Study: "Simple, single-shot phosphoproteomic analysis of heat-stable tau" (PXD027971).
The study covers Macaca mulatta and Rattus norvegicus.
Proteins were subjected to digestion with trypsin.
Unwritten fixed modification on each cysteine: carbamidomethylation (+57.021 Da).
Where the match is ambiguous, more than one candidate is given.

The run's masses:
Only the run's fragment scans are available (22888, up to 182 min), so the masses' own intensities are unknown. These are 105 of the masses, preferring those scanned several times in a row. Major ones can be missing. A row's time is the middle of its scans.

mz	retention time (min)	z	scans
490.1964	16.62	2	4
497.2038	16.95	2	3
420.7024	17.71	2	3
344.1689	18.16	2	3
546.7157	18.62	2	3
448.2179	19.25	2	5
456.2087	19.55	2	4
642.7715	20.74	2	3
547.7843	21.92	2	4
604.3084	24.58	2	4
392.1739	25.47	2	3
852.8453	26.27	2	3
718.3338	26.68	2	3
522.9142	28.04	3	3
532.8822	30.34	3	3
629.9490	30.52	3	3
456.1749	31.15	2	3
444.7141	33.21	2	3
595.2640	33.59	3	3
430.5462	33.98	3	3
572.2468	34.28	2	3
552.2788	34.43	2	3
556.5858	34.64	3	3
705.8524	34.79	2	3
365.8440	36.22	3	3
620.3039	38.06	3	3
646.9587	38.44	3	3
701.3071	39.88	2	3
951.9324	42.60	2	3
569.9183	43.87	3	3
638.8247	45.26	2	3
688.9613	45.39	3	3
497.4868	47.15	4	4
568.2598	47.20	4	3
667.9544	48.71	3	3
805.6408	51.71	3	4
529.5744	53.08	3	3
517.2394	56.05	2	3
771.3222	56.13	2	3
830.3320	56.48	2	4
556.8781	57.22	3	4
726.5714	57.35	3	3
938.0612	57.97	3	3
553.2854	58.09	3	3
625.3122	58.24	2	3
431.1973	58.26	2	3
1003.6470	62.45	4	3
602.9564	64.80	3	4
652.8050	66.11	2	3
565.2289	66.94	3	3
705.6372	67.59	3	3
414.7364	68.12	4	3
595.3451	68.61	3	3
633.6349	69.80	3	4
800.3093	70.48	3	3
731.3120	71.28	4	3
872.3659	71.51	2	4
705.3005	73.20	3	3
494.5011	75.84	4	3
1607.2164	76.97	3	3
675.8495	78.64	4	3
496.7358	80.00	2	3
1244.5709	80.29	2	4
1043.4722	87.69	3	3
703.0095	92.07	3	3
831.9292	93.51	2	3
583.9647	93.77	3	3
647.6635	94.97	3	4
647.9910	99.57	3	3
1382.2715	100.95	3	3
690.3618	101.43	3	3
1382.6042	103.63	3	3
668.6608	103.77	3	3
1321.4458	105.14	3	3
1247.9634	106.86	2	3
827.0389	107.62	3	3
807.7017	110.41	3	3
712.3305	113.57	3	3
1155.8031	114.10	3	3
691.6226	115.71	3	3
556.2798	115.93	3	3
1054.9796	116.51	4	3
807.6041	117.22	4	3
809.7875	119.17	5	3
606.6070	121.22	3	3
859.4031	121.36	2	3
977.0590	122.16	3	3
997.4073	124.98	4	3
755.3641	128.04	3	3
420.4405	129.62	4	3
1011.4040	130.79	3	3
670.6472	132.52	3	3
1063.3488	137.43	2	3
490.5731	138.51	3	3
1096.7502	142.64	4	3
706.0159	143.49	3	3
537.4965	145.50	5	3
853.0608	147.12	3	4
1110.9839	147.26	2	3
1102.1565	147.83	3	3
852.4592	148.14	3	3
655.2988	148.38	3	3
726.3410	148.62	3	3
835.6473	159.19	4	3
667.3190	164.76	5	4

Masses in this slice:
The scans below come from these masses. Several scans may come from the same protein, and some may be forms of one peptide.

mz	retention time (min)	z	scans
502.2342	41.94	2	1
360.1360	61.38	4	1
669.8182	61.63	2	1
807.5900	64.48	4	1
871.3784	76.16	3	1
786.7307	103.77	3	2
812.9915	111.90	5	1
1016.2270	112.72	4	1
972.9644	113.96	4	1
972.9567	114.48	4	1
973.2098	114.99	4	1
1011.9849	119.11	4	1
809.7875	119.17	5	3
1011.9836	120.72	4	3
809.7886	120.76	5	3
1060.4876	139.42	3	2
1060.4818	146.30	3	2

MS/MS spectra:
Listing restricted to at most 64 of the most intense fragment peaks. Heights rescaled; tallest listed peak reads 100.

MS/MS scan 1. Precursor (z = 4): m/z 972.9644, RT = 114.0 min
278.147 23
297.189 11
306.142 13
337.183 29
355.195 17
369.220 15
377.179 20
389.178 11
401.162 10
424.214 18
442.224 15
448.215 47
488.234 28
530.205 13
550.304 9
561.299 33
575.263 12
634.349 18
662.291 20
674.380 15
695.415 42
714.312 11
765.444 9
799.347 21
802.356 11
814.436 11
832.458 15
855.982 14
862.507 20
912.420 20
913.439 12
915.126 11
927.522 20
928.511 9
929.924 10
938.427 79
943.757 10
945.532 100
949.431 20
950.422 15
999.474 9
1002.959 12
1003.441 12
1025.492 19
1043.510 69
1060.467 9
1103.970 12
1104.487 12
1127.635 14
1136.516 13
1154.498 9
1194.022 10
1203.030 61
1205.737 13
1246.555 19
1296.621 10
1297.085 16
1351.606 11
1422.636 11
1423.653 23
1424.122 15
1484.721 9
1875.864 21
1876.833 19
Suggested sequence: T[+79.9663]PPKDLPTIPGVTSPTSDEPPMQASQSHLHSSPEDK
Est. probability: 90%
Fragment assignments:
488.234	y4
575.263	y5
662.291	y6
799.347	y7
1136.516	y10
1351.606	y12
1422.636	y13
1875.864	y17
938.427	y17^2
1002.959	y18^2
1060.467	y19^2
1103.970	y20^2
1154.498	y21^2
1203.030	y22^2
802.356	y22^3
1246.555	y23^2
1297.085	y24^2
1423.653	y27^2
949.431	y27^3
1043.510	b9
1484.721	b14
448.215	y8-NH3^2
929.924	y17-NH3^2
1194.022	y22-H2O^2
278.147	b3-H3PO4
634.349	b6-H3PO4
714.312	b6-H2O
832.458	b8-H3PO4
912.420	b8-H2O
945.532	b9-H3PO4
1025.492	b9-H2O
550.304	b11-H3PO4^2
355.195	internal-PGVT
401.162	internal-PTSD
442.224	internal-PGVTS
530.205	internal-PTSDE

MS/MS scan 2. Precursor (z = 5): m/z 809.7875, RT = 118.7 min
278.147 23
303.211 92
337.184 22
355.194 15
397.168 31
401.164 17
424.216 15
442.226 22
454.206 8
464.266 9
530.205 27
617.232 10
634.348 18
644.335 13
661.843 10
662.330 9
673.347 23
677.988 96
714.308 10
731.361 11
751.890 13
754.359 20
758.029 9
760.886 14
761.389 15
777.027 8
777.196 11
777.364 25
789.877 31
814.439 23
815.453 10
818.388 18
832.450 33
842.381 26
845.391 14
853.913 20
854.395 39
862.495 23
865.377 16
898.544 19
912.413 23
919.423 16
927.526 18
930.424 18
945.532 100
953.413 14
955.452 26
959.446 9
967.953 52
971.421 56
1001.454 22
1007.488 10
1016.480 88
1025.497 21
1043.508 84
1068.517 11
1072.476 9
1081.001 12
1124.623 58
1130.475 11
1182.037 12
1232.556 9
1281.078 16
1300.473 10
Compared with scan 1, this peptide measures about 156.07 Da heavier. Shared peaks include that scan's b9. Moved by the same mass, divided by the ion's charge: that scan's y17^2 to 1016.480 (y18^2 here), y18^2 to 1081.001 (y19^2 here), y21^2 to 1232.556 (y22^2 here), y22^2 to 1281.078 (y23^2 here), y22^3 to 854.395 (y23^3 here).
Suggested sequence: T[+79.9663]PPKDLPTIPGVTSPTSDEPPMQASQSHLHSSPEDKR
Est. probability: 99%
Fragment assignments:
303.211	y2
644.335	y5
731.361	y6
818.388	y7
955.452	y8
754.359	y13^2
789.877	y14^2
853.913	y15^2
919.423	y16^2
967.953	y17^2
1016.480	y18^2
677.988	y18^3
1081.001	y19^2
1182.037	y21^2
1232.556	y22^2
1281.078	y23^2
854.395	y23^3
1001.454	y28^3
930.424	b8
1043.508	b9
845.391	y15-NH3^2
959.446	y17-NH3^2
1072.476	y19-NH3^2
278.147	b3-H3PO4
634.348	b6-H3PO4
714.308	b6-H2O
832.450	b8-H3PO4
912.413	b8-H2O
945.532	b9-H3PO4
1025.497	b9-H2O
355.194	internal-PGVT
401.164	internal-PTSD
442.226	internal-PGVTS
454.206	internal-PPMQ
530.205	internal-PTSDE

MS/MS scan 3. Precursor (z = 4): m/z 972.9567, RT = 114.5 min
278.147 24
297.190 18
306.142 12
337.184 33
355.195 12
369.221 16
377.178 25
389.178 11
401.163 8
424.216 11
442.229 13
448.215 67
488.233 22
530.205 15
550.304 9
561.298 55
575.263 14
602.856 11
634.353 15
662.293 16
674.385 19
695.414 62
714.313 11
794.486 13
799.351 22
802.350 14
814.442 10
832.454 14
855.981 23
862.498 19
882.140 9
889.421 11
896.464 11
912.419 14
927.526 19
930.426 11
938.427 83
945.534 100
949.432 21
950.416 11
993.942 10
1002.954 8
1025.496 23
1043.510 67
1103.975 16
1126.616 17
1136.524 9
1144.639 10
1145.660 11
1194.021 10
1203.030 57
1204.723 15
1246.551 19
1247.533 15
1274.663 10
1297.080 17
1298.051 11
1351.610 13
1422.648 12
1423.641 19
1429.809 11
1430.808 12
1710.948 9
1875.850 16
Same precursor as scan 1. Recurring here: that scan's y18^2, y20^2, y22^2, y22^3, y23^2, y24^2, y27^2 and y27^3.
Suggested sequence: T[+79.9663]PPKDLPTIPGVTSPTSDEPPMQASQSHLHSSPEDK
Est. probability: 99%
Fragment assignments:
488.233	y4
575.263	y5
662.293	y6
799.351	y7
1136.524	y10
1351.610	y12
1422.648	y13
1875.850	y17
938.427	y17^2
1002.954	y18^2
1103.975	y20^2
1203.030	y22^2
802.350	y22^3
1246.551	y23^2
1297.080	y24^2
1423.641	y27^2
949.432	y27^3
930.426	b8
1043.510	b9
993.942	y18-H2O^2
1194.021	y22-H2O^2
278.147	b3-H3PO4
634.353	b6-H3PO4
714.313	b6-H2O
832.454	b8-H3PO4
912.419	b8-H2O
945.534	b9-H3PO4
1025.496	b9-H2O
550.304	b11-H3PO4^2
355.195	internal-PGVT
401.163	internal-PTSD
442.229	internal-PGVTS
530.205	internal-PTSDE

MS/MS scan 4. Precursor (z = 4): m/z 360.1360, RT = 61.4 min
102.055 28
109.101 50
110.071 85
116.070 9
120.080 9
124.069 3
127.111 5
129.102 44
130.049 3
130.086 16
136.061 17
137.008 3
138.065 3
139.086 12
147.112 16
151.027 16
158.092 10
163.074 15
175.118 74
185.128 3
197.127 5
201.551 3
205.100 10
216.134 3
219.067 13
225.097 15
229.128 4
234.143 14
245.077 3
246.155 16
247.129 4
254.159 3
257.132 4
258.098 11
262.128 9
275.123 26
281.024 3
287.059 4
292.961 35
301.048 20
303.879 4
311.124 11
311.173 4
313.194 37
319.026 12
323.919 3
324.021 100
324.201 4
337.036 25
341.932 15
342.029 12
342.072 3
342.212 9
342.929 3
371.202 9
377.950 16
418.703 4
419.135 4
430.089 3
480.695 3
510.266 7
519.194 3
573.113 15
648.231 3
Suggested sequence: unassigned

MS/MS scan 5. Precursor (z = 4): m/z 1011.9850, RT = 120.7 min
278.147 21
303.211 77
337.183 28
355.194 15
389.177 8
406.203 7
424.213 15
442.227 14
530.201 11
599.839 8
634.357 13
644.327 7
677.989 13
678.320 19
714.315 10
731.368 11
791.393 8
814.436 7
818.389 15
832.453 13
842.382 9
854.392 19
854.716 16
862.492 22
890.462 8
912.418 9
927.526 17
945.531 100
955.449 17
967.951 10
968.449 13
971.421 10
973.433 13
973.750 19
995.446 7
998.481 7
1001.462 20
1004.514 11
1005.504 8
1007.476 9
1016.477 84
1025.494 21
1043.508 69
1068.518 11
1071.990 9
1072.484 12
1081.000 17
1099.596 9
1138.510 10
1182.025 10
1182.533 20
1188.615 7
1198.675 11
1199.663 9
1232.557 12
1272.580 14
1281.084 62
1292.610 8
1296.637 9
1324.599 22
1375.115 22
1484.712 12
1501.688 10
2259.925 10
Same neutral mass as scan 2, in a different charge state, but 2 min later. Shared peaks include that scan's y18^2, y18^3, y19^2, y21^2, y22^2, y23^2, y23^3 and y28^3.
Suggested sequence: T[+79.9663]PPKDLPTIPGVTSPTSDEPPMQASQSHLHSSPEDKR
Est. probability: 99%
Fragment assignments:
303.211	y2
644.327	y5
731.368	y6
818.389	y7
955.449	y8
1068.518	y9
1292.610	y11
967.951	y17^2
1016.477	y18^2
677.989	y18^3
1081.000	y19^2
1138.510	y20^2
1182.025	y21^2
1232.557	y22^2
1281.084	y23^2
854.392	y23^3
1324.599	y24^2
1375.115	y25^2
1501.688	y28^2
1001.462	y28^3
1043.508	b9
1296.637	b12
1484.712	b14
791.393	b15^2
1007.476	b19^2
1071.990	y19-H2O^2
1072.484	y19-NH3^2
1272.580	y23-NH3^2
278.147	b3-H3PO4
634.357	b6-H3PO4
714.315	b6-H2O
832.453	b8-H3PO4
912.418	b8-H2O
945.531	b9-H3PO4
1025.494	b9-H2O
1099.596	b11-H3PO4
1198.675	b12-H3PO4
599.839	b12-H3PO4^2
355.194	internal-PGVT
442.227	internal-PGVTS
530.201	internal-PTSDE
678.320	y18^3 13C
968.449	y17^2 13C
1182.533	y21^2 13C

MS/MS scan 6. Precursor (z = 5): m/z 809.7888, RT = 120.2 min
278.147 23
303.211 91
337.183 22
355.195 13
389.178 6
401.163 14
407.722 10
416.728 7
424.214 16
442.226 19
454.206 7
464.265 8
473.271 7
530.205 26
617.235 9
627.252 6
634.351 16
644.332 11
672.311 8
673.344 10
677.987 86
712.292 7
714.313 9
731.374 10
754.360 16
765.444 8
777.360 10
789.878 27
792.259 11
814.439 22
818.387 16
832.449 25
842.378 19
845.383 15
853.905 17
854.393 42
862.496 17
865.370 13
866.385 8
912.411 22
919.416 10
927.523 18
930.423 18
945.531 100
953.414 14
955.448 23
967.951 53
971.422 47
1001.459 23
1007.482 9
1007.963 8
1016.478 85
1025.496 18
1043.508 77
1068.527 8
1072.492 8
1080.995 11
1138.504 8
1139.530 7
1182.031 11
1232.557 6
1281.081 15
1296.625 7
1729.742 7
Same neutral mass as scan 5, at another charge and at about the same time. The peaks in common include that scan's y18^3, y19^2, y20^2, y21^2, y22^2, y23^2, y23^3 and y28^3.
Suggested sequence: T[+79.9663]PPKDLPTIPGVTSPTSDEPPMQASQSHLHSSPEDKR
Est. probability: 99%
Fragment assignments:
303.211	y2
644.332	y5
818.387	y7
955.448	y8
1068.527	y9
754.360	y13^2
789.878	y14^2
853.905	y15^2
919.416	y16^2
967.951	y17^2
1016.478	y18^2
677.987	y18^3
1080.995	y19^2
1138.504	y20^2
1182.031	y21^2
1232.557	y22^2
1281.081	y23^2
854.393	y23^3
1001.459	y28^3
930.423	b8
1043.508	b9
845.383	y15-NH3^2
1007.963	y18-NH3^2
1072.492	y19-NH3^2
278.147	b3-H3PO4
634.351	b6-H3PO4
714.313	b6-H2O
832.449	b8-H3PO4
912.411	b8-H2O
416.728	b8-H3PO4^2
945.531	b9-H3PO4
1025.496	b9-H2O
473.271	b9-H3PO4^2
355.195	internal-PGVT
401.163	internal-PTSD
442.226	internal-PGVTS
454.206	internal-PPMQ
530.205	internal-PTSDE
627.252	internal-PTSDEP

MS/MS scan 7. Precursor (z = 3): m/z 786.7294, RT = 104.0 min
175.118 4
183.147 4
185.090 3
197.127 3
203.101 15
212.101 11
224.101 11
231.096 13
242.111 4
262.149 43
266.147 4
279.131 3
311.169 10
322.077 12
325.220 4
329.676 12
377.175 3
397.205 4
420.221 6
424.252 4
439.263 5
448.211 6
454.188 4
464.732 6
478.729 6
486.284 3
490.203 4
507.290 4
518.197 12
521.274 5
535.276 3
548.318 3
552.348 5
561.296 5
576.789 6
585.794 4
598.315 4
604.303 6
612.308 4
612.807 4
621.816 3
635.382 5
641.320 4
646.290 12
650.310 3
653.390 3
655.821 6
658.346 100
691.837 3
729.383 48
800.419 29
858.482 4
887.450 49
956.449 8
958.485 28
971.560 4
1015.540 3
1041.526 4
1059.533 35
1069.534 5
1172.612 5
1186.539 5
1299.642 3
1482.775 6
Suggested sequence: TEPGS[+79.9663]PVKPNVLTASAAPLADSR
Est. probability: 99%
Fragment assignments:
175.118	y1
262.149	y2
377.175	y3
448.211	y4
561.296	y5
658.346	y6
329.676	y6^2
729.383	y7
800.419	y8
887.450	y9
958.485	y10
1059.533	y11
1172.612	y12
1482.775	y15
231.096	b2
1186.539	b11
650.310	b12^2
641.320	y6-NH3
1041.526	y11-H2O
1015.540	y21-H3PO4^2
454.188	b5-H3PO4
691.837	b13-H2O^2
203.101	a2
197.127	internal-PV
212.101	internal-PN
311.169	internal-PNV
322.077	internal-PGS[+79.9663]
325.220	internal-PVK
397.205	internal-PLAD
424.252	internal-PNVL
439.263	internal-VKPN
518.197	internal-PGS[+79.9663]PV
635.382	internal-PVKPNV
646.290	internal-PGS[+79.9663]PVK

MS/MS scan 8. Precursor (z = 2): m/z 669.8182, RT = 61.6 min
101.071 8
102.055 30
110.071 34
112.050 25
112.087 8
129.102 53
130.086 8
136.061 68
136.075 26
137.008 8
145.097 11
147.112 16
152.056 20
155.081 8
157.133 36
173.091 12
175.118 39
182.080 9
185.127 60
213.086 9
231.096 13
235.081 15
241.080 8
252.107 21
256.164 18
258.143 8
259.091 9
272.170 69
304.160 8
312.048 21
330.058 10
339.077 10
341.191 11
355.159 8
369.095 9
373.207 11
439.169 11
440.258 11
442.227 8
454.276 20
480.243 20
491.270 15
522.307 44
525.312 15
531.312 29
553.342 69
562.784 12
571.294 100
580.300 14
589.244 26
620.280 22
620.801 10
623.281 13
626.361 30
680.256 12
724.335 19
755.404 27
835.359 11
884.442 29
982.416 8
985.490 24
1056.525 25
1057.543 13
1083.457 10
Suggested sequence: LAATEETAIS[+79.9663]PR
Est. probability: 99%
Fragment assignments:
175.118	y1
272.170	y2
439.169	y3
623.281	y5
724.335	y6
982.416	y8
1083.457	y9
185.127	b2
256.164	b3
341.191	y3-H3PO4
454.276	y4-H3PO4
525.312	y5-H3PO4
626.361	y6-H3PO4
755.404	y7-H3PO4
835.359	y7-H2O
884.442	y8-H3PO4
985.490	y9-H3PO4
1056.525	y10-H3PO4
157.133	a2
102.055	imm E
112.087	imm R-NH3

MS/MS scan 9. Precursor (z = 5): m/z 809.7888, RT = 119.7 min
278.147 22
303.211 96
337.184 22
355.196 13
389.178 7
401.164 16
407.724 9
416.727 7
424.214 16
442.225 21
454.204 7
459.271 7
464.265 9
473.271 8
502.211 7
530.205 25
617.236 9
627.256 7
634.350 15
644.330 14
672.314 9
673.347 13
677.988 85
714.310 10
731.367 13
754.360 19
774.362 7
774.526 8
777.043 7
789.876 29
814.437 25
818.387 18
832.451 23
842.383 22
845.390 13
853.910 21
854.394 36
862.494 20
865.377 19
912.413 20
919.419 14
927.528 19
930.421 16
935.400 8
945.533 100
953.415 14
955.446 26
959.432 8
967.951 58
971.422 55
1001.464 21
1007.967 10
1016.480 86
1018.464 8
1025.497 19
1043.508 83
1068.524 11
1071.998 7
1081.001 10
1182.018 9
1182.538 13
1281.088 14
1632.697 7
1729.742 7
Same precursor as scan 6. The peaks in common include scan 6's y17^2, y18^2, y18^3, y19^2, y21^2, y23^2, y23^3 and y28^3.
Suggested sequence: T[+79.9663]PPKDLPTIPGVTSPTSDEPPMQASQSHLHSSPEDKR
Est. probability: 99%
Fragment assignments:
303.211	y2
644.330	y5
731.367	y6
818.387	y7
955.446	y8
1068.524	y9
754.360	y13^2
789.876	y14^2
853.910	y15^2
919.419	y16^2
967.951	y17^2
1016.480	y18^2
677.988	y18^3
1081.001	y19^2
1182.018	y21^2
1281.088	y23^2
854.394	y23^3
1001.464	y28^3
930.421	b8
1043.508	b9
845.390	y15-NH3^2
959.432	y17-NH3^2
1007.967	y18-NH3^2
1071.998	y19-H2O^2
278.147	b3-H3PO4
634.350	b6-H3PO4
714.310	b6-H2O
832.451	b8-H3PO4
912.413	b8-H2O
416.727	b8-H3PO4^2
945.533	b9-H3PO4
1025.497	b9-H2O
473.271	b9-H3PO4^2
355.196	internal-PGVT
401.164	internal-PTSD
442.225	internal-PGVTS
454.204	internal-PPMQ
530.205	internal-PTSDE
627.256	internal-PTSDEP

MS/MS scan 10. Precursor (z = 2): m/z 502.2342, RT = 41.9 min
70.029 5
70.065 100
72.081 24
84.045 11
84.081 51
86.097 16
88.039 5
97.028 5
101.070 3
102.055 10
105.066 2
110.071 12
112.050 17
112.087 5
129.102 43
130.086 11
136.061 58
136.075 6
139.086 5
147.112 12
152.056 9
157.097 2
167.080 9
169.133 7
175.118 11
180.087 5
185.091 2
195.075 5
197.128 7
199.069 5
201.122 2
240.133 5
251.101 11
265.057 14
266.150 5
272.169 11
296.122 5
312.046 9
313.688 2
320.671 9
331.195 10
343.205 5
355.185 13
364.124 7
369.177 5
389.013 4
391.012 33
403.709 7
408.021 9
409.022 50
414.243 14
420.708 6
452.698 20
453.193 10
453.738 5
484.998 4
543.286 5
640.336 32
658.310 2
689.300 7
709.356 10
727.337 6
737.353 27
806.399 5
Suggested sequence: VPS[+79.9663]PEAAPR
Est. probability: 99%
Fragment assignments:
175.118	y1
272.169	y2
343.205	y3
414.243	y4
543.286	y5
640.336	y6
320.671	y6^2
452.698	y8^2
197.128	b2
364.124	b3
709.356	y7-H3PO4
355.185	y7-H3PO4^2
806.399	y8-H3PO4
403.709	y8-H3PO4^2
266.150	b3-H3PO4
169.133	a2
240.133	internal-AAP
369.177	internal-PEAA
70.065	imm P
72.081	imm V
84.045	imm E-H2O
102.055	imm E
112.087	imm R-NH3

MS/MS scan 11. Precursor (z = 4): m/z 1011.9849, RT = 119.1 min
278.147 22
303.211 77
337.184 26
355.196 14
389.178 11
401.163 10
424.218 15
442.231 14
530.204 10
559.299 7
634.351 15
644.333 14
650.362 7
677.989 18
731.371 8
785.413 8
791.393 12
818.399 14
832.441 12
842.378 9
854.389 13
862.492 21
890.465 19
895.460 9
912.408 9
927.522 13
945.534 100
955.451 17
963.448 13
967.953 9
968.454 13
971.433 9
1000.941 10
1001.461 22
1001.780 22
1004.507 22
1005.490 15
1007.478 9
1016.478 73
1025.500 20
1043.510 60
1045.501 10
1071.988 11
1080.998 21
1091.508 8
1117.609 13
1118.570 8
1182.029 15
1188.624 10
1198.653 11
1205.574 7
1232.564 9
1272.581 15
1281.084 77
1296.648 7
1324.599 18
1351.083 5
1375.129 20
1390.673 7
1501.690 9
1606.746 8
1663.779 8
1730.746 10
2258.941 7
Same precursor as scan 5, but 2 min earlier. The peaks in common include that scan's y21^2, y22^2, y23^2, y23^3, y24^2, y25^2, y28^2 and y28^3.
Suggested sequence: T[+79.9663]PPKDLPTIPGVTSPTSDEPPMQASQSHLHSSPEDKR
Est. probability: 90%
Fragment assignments:
303.211	y2
644.333	y5
731.371	y6
818.399	y7
955.451	y8
967.953	y17^2
1016.478	y18^2
677.989	y18^3
1080.998	y19^2
1182.029	y21^2
1232.564	y22^2
1281.084	y23^2
854.389	y23^3
1324.599	y24^2
1375.129	y25^2
1501.690	y28^2
1001.461	y28^3
1043.510	b9
1296.648	b12
791.393	b15^2
1007.478	b19^2
1071.988	y19-H2O^2
1272.581	y23-NH3^2
278.147	b3-H3PO4
634.351	b6-H3PO4
832.441	b8-H3PO4
912.408	b8-H2O
945.534	b9-H3PO4
1025.500	b9-H2O
650.362	b13-H3PO4^2
355.196	internal-PGVT
401.163	internal-PTSD
530.204	internal-PTSDE
968.454	y17^2 13C

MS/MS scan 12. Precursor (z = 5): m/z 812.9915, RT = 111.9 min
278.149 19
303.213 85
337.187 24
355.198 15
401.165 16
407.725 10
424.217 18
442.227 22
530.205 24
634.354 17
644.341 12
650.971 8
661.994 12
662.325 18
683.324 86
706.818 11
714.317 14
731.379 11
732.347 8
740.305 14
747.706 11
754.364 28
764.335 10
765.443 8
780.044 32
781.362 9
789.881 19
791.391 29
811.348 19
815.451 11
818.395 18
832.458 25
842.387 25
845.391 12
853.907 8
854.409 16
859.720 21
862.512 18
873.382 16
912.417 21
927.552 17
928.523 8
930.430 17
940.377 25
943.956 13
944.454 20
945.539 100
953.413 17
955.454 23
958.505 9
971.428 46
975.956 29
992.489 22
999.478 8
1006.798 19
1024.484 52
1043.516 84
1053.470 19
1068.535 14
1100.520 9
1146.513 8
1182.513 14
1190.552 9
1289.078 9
Relative to scan 5, the neutral mass is about 16.01 Da heavier. Shared peaks include that scan's b9, b15^2, y2, y5, y7, y8 and y9. Moved by the same mass, divided by the ion's charge: scan 5's y17^2 to 975.956, y18^2 to 1024.484, y18^3 to 683.324, y20^2 to 1146.513, y23^2 to 1289.078.
Suggested sequence: T[+79.9663]PPKDLPTIPGVTSPTSDEPPM[+15.9949]QASQSHLHSSPEDKR
Est. probability: 90%
Fragment assignments:
303.213	y2
644.341	y5
818.395	y7
955.454	y8
1068.535	y9
754.364	y13^2
789.881	y14^2
853.907	y15^2
975.956	y17^2
650.971	y17^3
1024.484	y18^2
683.324	y18^3
1146.513	y20^2
1289.078	y23^2
859.720	y23^3
1006.798	y28^3
930.430	b8
1043.516	b9
791.391	b15^2
781.362	y14-NH3^2
845.391	y15-NH3^2
943.956	y17-CH4SO^2
278.149	b3-H3PO4
634.354	b6-H3PO4
714.317	b6-H2O
832.458	b8-H3PO4
912.417	b8-H2O
945.539	b9-H3PO4
355.198	internal-PGVT
401.165	internal-PTSD
442.227	internal-PGVTS
530.205	internal-PTSDE
854.409	y15^2 13C
944.454	y17-CH4SO^2 13C

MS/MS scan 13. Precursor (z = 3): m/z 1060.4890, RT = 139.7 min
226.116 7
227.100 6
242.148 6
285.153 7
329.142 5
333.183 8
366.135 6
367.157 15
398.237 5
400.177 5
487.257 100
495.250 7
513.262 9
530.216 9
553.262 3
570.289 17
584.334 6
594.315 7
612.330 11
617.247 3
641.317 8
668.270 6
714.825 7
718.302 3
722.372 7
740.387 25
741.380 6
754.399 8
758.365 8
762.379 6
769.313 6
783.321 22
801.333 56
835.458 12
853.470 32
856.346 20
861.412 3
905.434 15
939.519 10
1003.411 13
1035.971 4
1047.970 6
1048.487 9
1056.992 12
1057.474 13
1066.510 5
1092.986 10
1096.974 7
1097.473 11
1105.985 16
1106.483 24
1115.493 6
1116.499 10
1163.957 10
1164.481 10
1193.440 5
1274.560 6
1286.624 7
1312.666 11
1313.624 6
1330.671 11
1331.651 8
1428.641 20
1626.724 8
Suggested sequence: VALGDGVQLPPGDYSTT[+79.9663]PGGTLFSTT[+79.9663]PGGTR
Est. probability: 40%
Also possible: VALGDGVQLPPGDYS[+79.9663]TTPGGTLFSTT[+79.9663]PGGTR 30%; VALGDGVQLPPGDY[+79.9663]STTPGGTLFSTT[+79.9663]PGGTR 10%; VALGDGVQLPPGDYST[+79.9663]TPGGTLFSTT[+79.9663]PGGTR 10%
The doubt is over which residue is modified.
Fragment assignments (first sequence):
333.183	y3
487.257	y5
668.270	y6
769.313	y7
856.346	y8
1003.411	y9
1116.499	y10
1274.560	y12
1428.641	y14
714.825	y14^2
513.262	b6
612.330	b7
740.387	b8
853.470	b9
570.289	y6-H3PO4
758.365	y8-H3PO4
905.434	y9-H3PO4
1330.671	y14-H3PO4
495.250	b6-H2O
594.315	b7-H2O
722.372	b8-H2O
835.458	b9-H2O
584.334	a7
242.148	internal-QL
285.153	internal-GVQ
329.142	internal-GDGV
367.157	internal-PPGD
398.237	internal-GVQL
400.177	internal-DGVQ
530.216	internal-PPGDY
617.247	internal-PPGDYS

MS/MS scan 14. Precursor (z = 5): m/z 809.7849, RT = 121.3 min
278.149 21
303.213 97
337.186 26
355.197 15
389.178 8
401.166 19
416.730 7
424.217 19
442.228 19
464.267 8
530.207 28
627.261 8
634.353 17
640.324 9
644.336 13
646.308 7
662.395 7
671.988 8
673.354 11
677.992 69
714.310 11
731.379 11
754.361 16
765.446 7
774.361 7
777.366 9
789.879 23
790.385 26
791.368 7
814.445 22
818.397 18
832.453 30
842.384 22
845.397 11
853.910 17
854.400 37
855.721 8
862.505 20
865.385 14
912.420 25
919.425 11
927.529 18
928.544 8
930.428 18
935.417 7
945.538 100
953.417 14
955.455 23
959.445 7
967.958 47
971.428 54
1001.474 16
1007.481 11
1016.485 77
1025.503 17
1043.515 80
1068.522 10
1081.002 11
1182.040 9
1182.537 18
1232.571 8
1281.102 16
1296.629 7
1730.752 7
The same precursor as scan 2, but 3 min later. Shared peaks include that scan's y18^2, y18^3, y19^2, y21^2, y22^2, y23^2, y23^3 and y28^3.
Suggested sequence: T[+79.9663]PPKDLPTIPGVTSPTSDEPPMQASQSHLHSSPEDKR
Est. probability: 99%
Fragment assignments:
303.213	y2
644.336	y5
731.379	y6
818.397	y7
955.455	y8
1068.522	y9
754.361	y13^2
789.879	y14^2
853.910	y15^2
919.425	y16^2
967.958	y17^2
1016.485	y18^2
677.992	y18^3
1081.002	y19^2
1182.040	y21^2
1232.571	y22^2
1281.102	y23^2
854.400	y23^3
1001.474	y28^3
930.428	b8
1043.515	b9
1007.481	b19^2
845.397	y15-NH3^2
959.445	y17-NH3^2
278.149	b3-H3PO4
634.353	b6-H3PO4
714.310	b6-H2O
832.453	b8-H3PO4
912.420	b8-H2O
416.730	b8-H3PO4^2
945.538	b9-H3PO4
1025.503	b9-H2O
640.324	b12-NH3^2
355.197	internal-PGVT
401.166	internal-PTSD
442.228	internal-PGVTS
530.207	internal-PTSDE
627.261	internal-PTSDEP
790.385	y14^2 13C
1182.537	y21^2 13C

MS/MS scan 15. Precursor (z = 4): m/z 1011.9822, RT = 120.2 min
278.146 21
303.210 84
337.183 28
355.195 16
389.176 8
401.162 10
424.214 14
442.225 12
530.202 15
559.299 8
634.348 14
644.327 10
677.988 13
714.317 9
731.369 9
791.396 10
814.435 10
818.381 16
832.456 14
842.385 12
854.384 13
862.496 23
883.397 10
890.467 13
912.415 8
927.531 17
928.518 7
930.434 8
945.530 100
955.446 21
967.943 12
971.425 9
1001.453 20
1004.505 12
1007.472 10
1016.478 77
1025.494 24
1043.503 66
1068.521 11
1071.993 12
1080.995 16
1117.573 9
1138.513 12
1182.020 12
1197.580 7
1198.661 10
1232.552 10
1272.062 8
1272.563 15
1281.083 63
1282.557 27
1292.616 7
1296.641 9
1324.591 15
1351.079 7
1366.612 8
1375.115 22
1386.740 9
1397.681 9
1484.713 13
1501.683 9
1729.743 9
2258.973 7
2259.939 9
The same neutral mass as scan 2, at another charge, but 2 min later. The peaks in common include that scan's y18^2, y18^3, y19^2, y21^2, y22^2, y23^2, y23^3 and y28^3.
Suggested sequence: T[+79.9663]PPKDLPTIPGVTSPTSDEPPMQASQSHLHSSPEDKR
Est. probability: 99%
Fragment assignments:
303.210	y2
644.327	y5
731.369	y6
818.381	y7
955.446	y8
1068.521	y9
1292.616	y11
967.943	y17^2
1016.478	y18^2
677.988	y18^3
1080.995	y19^2
1138.513	y20^2
1182.020	y21^2
1232.552	y22^2
1281.083	y23^2
854.384	y23^3
1324.591	y24^2
883.397	y24^3
1375.115	y25^2
1501.683	y28^2
1001.453	y28^3
930.434	b8
1043.503	b9
1197.580	b11
1296.641	b12
1397.681	b13
1484.713	b14
791.396	b15^2
1007.472	b19^2
1071.993	y19-H2O^2
2258.973	y20-NH3
1272.062	y23-H2O^2
1272.563	y23-NH3^2
1366.612	y25-NH3^2
278.146	b3-H3PO4
634.348	b6-H3PO4
714.317	b6-H2O
832.456	b8-H3PO4
912.415	b8-H2O
945.530	b9-H3PO4
1025.494	b9-H2O
1198.661	b12-H3PO4
1386.740	b14-H3PO4
355.195	internal-PGVT
401.162	internal-PTSD
442.225	internal-PGVTS
530.202	internal-PTSDE

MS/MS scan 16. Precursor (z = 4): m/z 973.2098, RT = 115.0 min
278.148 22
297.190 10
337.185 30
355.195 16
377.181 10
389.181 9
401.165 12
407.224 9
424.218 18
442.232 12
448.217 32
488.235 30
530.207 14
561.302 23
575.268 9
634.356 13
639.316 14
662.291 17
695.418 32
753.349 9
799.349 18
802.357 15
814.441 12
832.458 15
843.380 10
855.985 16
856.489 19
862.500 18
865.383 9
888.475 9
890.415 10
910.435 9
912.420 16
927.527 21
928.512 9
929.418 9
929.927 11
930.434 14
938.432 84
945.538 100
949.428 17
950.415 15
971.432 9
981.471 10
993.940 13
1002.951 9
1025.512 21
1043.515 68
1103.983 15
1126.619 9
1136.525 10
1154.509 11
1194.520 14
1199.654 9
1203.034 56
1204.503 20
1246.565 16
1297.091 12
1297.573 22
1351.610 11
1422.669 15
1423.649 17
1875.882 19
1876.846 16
Suggested sequence: T[+79.9663]PPKDLPTIPGVTSPTSDEPPMQASQSHLHSSPEDK as its M+1 isotope
Est. probability: 99%
Fragment assignments:
488.235	y4
575.268	y5
662.291	y6
799.349	y7
1136.525	y10
1351.610	y12
1422.669	y13
1875.882	y17
938.432	y17^2
1002.951	y18^2
1103.983	y20^2
1154.509	y21^2
1203.034	y22^2
802.357	y22^3
1246.565	y23^2
1297.091	y24^2
1423.649	y27^2
949.428	y27^3
930.434	b8
1043.515	b9
448.217	y8-NH3^2
929.418	y17-H2O^2
929.927	y17-NH3^2
993.940	y18-H2O^2
1194.520	y22-NH3^2
278.148	b3-H3PO4
634.356	b6-H3PO4
832.458	b8-H3PO4
912.420	b8-H2O
945.538	b9-H3PO4
1025.512	b9-H2O
355.195	internal-PGVT
401.165	internal-PTSD
442.232	internal-PGVTS
530.207	internal-PTSDE

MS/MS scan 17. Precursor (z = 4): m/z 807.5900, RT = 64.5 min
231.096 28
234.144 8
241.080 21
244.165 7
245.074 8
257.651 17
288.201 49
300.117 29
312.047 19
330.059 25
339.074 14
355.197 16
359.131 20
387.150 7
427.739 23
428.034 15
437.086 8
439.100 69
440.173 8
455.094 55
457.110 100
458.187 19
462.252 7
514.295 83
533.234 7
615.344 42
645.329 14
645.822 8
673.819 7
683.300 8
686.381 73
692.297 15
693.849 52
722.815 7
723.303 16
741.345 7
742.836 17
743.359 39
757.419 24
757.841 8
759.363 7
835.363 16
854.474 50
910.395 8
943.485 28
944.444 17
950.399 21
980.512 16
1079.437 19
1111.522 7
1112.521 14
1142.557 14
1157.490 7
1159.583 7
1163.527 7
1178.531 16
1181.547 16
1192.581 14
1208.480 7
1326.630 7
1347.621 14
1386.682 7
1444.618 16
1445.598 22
Suggested sequence: unidentified

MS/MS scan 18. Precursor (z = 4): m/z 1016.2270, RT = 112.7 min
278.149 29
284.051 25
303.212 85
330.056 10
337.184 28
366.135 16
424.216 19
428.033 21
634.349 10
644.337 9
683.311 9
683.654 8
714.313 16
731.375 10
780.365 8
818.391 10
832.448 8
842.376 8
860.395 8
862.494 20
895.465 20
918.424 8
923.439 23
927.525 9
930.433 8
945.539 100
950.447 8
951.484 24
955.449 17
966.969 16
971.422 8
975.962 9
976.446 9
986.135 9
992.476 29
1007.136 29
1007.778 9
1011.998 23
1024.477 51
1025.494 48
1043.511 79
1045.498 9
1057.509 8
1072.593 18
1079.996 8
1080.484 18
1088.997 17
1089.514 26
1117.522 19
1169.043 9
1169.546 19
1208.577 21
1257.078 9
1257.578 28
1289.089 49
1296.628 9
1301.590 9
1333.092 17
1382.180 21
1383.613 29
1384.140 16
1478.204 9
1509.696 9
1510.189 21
Suggested sequence: T[+79.9663]PPKDLPTIPGVTSPTSDEPPM[+15.9949]QASQSHLHSSPEDKR as its M+1 isotope
Est. probability: 90%
Fragment assignments:
303.212	y2
644.337	y5
731.375	y6
818.391	y7
955.449	y8
975.962	y17^2
1024.477	y18^2
1088.997	y19^2
1289.089	y23^2
1509.696	y28^2
930.433	b8
1043.511	b9
918.424	y16-H2O^2
966.969	y17-H2O^2
992.476	y18-CH4SO^2
1079.996	y19-H2O^2
1080.484	y19-NH3^2
1257.078	y23-CH4SO^2
278.149	b3-H3PO4
634.349	b6-H3PO4
714.313	b6-H2O
832.448	b8-H3PO4
945.539	b9-H3PO4
1025.494	b9-H2O
1169.043	b22-H2O^2
1169.546	b22-NH3^2
1257.578	y23-CH4SO^2 13C
1510.189	y28^2 13C

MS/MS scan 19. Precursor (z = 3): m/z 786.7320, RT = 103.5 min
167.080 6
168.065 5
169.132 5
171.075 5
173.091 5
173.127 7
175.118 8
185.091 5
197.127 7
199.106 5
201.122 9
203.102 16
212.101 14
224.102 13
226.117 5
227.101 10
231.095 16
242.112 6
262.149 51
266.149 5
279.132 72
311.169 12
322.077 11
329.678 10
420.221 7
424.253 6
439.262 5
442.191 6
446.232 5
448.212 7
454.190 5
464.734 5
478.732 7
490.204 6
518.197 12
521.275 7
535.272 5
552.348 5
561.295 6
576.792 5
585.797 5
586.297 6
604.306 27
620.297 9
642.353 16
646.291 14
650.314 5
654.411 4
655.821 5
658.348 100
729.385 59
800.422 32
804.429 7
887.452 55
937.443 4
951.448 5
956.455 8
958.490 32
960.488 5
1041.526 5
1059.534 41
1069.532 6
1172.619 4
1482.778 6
Same precursor as scan 7. Shared peaks include that scan's y6^2, y7, y8, y9, y10, y11, y12 and y15.
Suggested sequence: TEPGS[+79.9663]PVKPNVLTASAAPLADSR
Est. probability: 98%
Fragment assignments:
175.118	y1
262.149	y2
448.212	y4
561.295	y5
658.348	y6
329.678	y6^2
729.385	y7
800.422	y8
887.452	y9
958.490	y10
1059.534	y11
1172.619	y12
1482.778	y15
231.095	b2
650.314	b12^2
1041.526	y11-H2O
454.190	b5-H3PO4
203.102	a2
169.132	internal-PV-CO
173.091	internal-TA
197.127	internal-PV
199.106	internal-EP-CO
212.101	internal-PN
227.101	internal-EP
311.169	internal-PNV
322.077	internal-PGS[+79.9663]
424.253	internal-PNVL
439.262	internal-VKPN
518.197	internal-PGS[+79.9663]PV
646.291	internal-PGS[+79.9663]PVK

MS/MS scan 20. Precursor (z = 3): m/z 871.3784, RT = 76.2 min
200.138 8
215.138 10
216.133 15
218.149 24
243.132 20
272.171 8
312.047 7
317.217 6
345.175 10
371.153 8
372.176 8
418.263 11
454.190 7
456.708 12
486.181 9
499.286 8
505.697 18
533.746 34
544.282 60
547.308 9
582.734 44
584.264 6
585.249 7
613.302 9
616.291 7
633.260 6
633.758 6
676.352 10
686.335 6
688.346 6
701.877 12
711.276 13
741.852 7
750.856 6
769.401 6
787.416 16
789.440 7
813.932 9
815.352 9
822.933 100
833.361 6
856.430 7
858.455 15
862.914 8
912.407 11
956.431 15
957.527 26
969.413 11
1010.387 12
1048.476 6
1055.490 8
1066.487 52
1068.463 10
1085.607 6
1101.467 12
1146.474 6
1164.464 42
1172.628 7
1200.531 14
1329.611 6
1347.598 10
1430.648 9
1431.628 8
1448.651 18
Suggested sequence: SKEPSSPGTDDVFTPGPSDS[+79.9663]PGSQR
Est. probability: 90%
Fragment assignments:
544.282	y5
711.276	y6
1010.387	y9
505.697	y9^2
1164.464	y11
582.734	y11^2
633.260	y12^2
216.133	b2
345.175	b3
616.291	b6
1101.467	b11
1200.531	b12
1347.598	b13
1448.651	b14
613.302	y6-H3PO4
815.352	y8-H3PO4
912.407	y9-H3PO4
456.708	y9-H3PO4^2
1066.487	y11-H3PO4
533.746	y11-H3PO4^2
584.264	y12-H3PO4^2
969.413	b10-NH3
1430.648	b14-H2O
1431.628	b14-NH3
371.153	internal-PGTD
454.190	internal-PGPSD
486.181	internal-PGTDD
585.249	internal-PGTDDV
633.758	y12^2 13C

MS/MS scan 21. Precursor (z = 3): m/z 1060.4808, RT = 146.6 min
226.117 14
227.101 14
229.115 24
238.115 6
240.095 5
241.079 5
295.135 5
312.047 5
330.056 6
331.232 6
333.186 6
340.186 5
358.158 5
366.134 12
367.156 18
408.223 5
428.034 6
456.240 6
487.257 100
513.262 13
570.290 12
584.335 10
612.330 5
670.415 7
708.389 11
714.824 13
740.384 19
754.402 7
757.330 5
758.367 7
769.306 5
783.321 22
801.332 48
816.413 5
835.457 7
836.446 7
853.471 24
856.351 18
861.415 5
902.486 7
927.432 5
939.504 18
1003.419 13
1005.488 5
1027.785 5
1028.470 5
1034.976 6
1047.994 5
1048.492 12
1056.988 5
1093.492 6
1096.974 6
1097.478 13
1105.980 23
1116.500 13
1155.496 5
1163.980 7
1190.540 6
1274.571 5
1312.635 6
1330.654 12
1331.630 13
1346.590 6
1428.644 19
Suggested sequence: VALGDGVQLPPGDYS[+79.9663]TTPGGTLFSTT[+79.9663]PGGTR
Est. probability: 30%
Also possible: VALGDGVQLPPGDYSTT[+79.9663]PGGTLFSTT[+79.9663]PGGTR 30%; VALGDGVQLPPGDY[+79.9663]STTPGGTLFSTT[+79.9663]PGGTR 15%; VALGDGVQLPPGDYST[+79.9663]TPGGTLFSTT[+79.9663]PGGTR 5%
The doubt is over which residue is modified.
Fragment assignments (first sequence):
333.186	y3
487.257	y5
856.351	y8
1003.419	y9
1116.500	y10
1274.571	y12
1428.644	y14
714.824	y14^2
1163.980	y22^2
456.240	b5
513.262	b6
612.330	b7
740.384	b8
853.471	b9
570.290	y6-H3PO4
758.367	y8-H3PO4
1330.654	y14-H3PO4
835.457	b9-H2O
836.446	b9-NH3
584.335	a7
367.156	internal-PPGD

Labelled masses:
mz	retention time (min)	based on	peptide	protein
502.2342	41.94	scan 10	VPS[+79.9663]PEAAPR	Paxx
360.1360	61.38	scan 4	not assigned	-
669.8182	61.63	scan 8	LAATEETAIS[+79.9663]PR	Paxx
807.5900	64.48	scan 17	not assigned	-
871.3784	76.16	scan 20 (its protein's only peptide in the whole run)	SKEPSSPGTDDVFTPGPSDS[+79.9663]PGSQR	Slc9a1 (rests on one peptide)
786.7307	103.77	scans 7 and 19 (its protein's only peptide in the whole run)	TEPGS[+79.9663]PVKPNVLTASAAPLADSR	Ppp1r12c (rests on one peptide)
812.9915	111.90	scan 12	T[+79.9663]PPKDLPTIPGVTSPTSDEPPM[+15.9949]QASQSHLHSSPEDKR	Eif4ebp1
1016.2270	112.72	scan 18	T[+79.9663]PPKDLPTIPGVTSPTSDEPPM[+15.9949]QASQSHLHSSPEDKR as its M+1 isotope	Eif4ebp1
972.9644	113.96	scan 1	T[+79.9663]PPKDLPTIPGVTSPTSDEPPMQASQSHLHSSPEDK	Eif4ebp1
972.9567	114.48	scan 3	T[+79.9663]PPKDLPTIPGVTSPTSDEPPMQASQSHLHSSPEDK	Eif4ebp1
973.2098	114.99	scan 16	T[+79.9663]PPKDLPTIPGVTSPTSDEPPMQASQSHLHSSPEDK as its M+1 isotope	Eif4ebp1
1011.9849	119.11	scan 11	T[+79.9663]PPKDLPTIPGVTSPTSDEPPMQASQSHLHSSPEDKR	Eif4ebp1
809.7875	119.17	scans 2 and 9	T[+79.9663]PPKDLPTIPGVTSPTSDEPPMQASQSHLHSSPEDKR	Eif4ebp1
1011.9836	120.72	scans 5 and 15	T[+79.9663]PPKDLPTIPGVTSPTSDEPPMQASQSHLHSSPEDKR	Eif4ebp1
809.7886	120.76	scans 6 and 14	T[+79.9663]PPKDLPTIPGVTSPTSDEPPMQASQSHLHSSPEDKR	Eif4ebp1
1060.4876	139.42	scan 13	VALGDGVQLPPGDYSTT[+79.9663]PGGTLFSTT[+79.9663]PGGTR (site uncertain)	Eif4ebp1
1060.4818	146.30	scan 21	VALGDGVQLPPGDYS[+79.9663]TTPGGTLFSTT[+79.9663]PGGTR (only a guess)	Eif4ebp1, if the peptide is right

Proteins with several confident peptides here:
- Scans 1, 2, 3, 5, 6, 9, 11, 12, 13, 14, 15, 16 and 18: 3 peptides of Eukaryotic translation initiation factor 4E-binding protein 1 (Eif4ebp1, Q62622, Rattus norvegicus). These scans cover residues 20-50 and 69-105 of its 117 residues. Scan 21 may belong here too.
- Scans 8 and 10: 2 peptides of PAXX, non-homologous end joining factor (Paxx, A0A0G2QC22, Rattus norvegicus). These scans cover residues 134-142 and 161-172 of its 225 residues.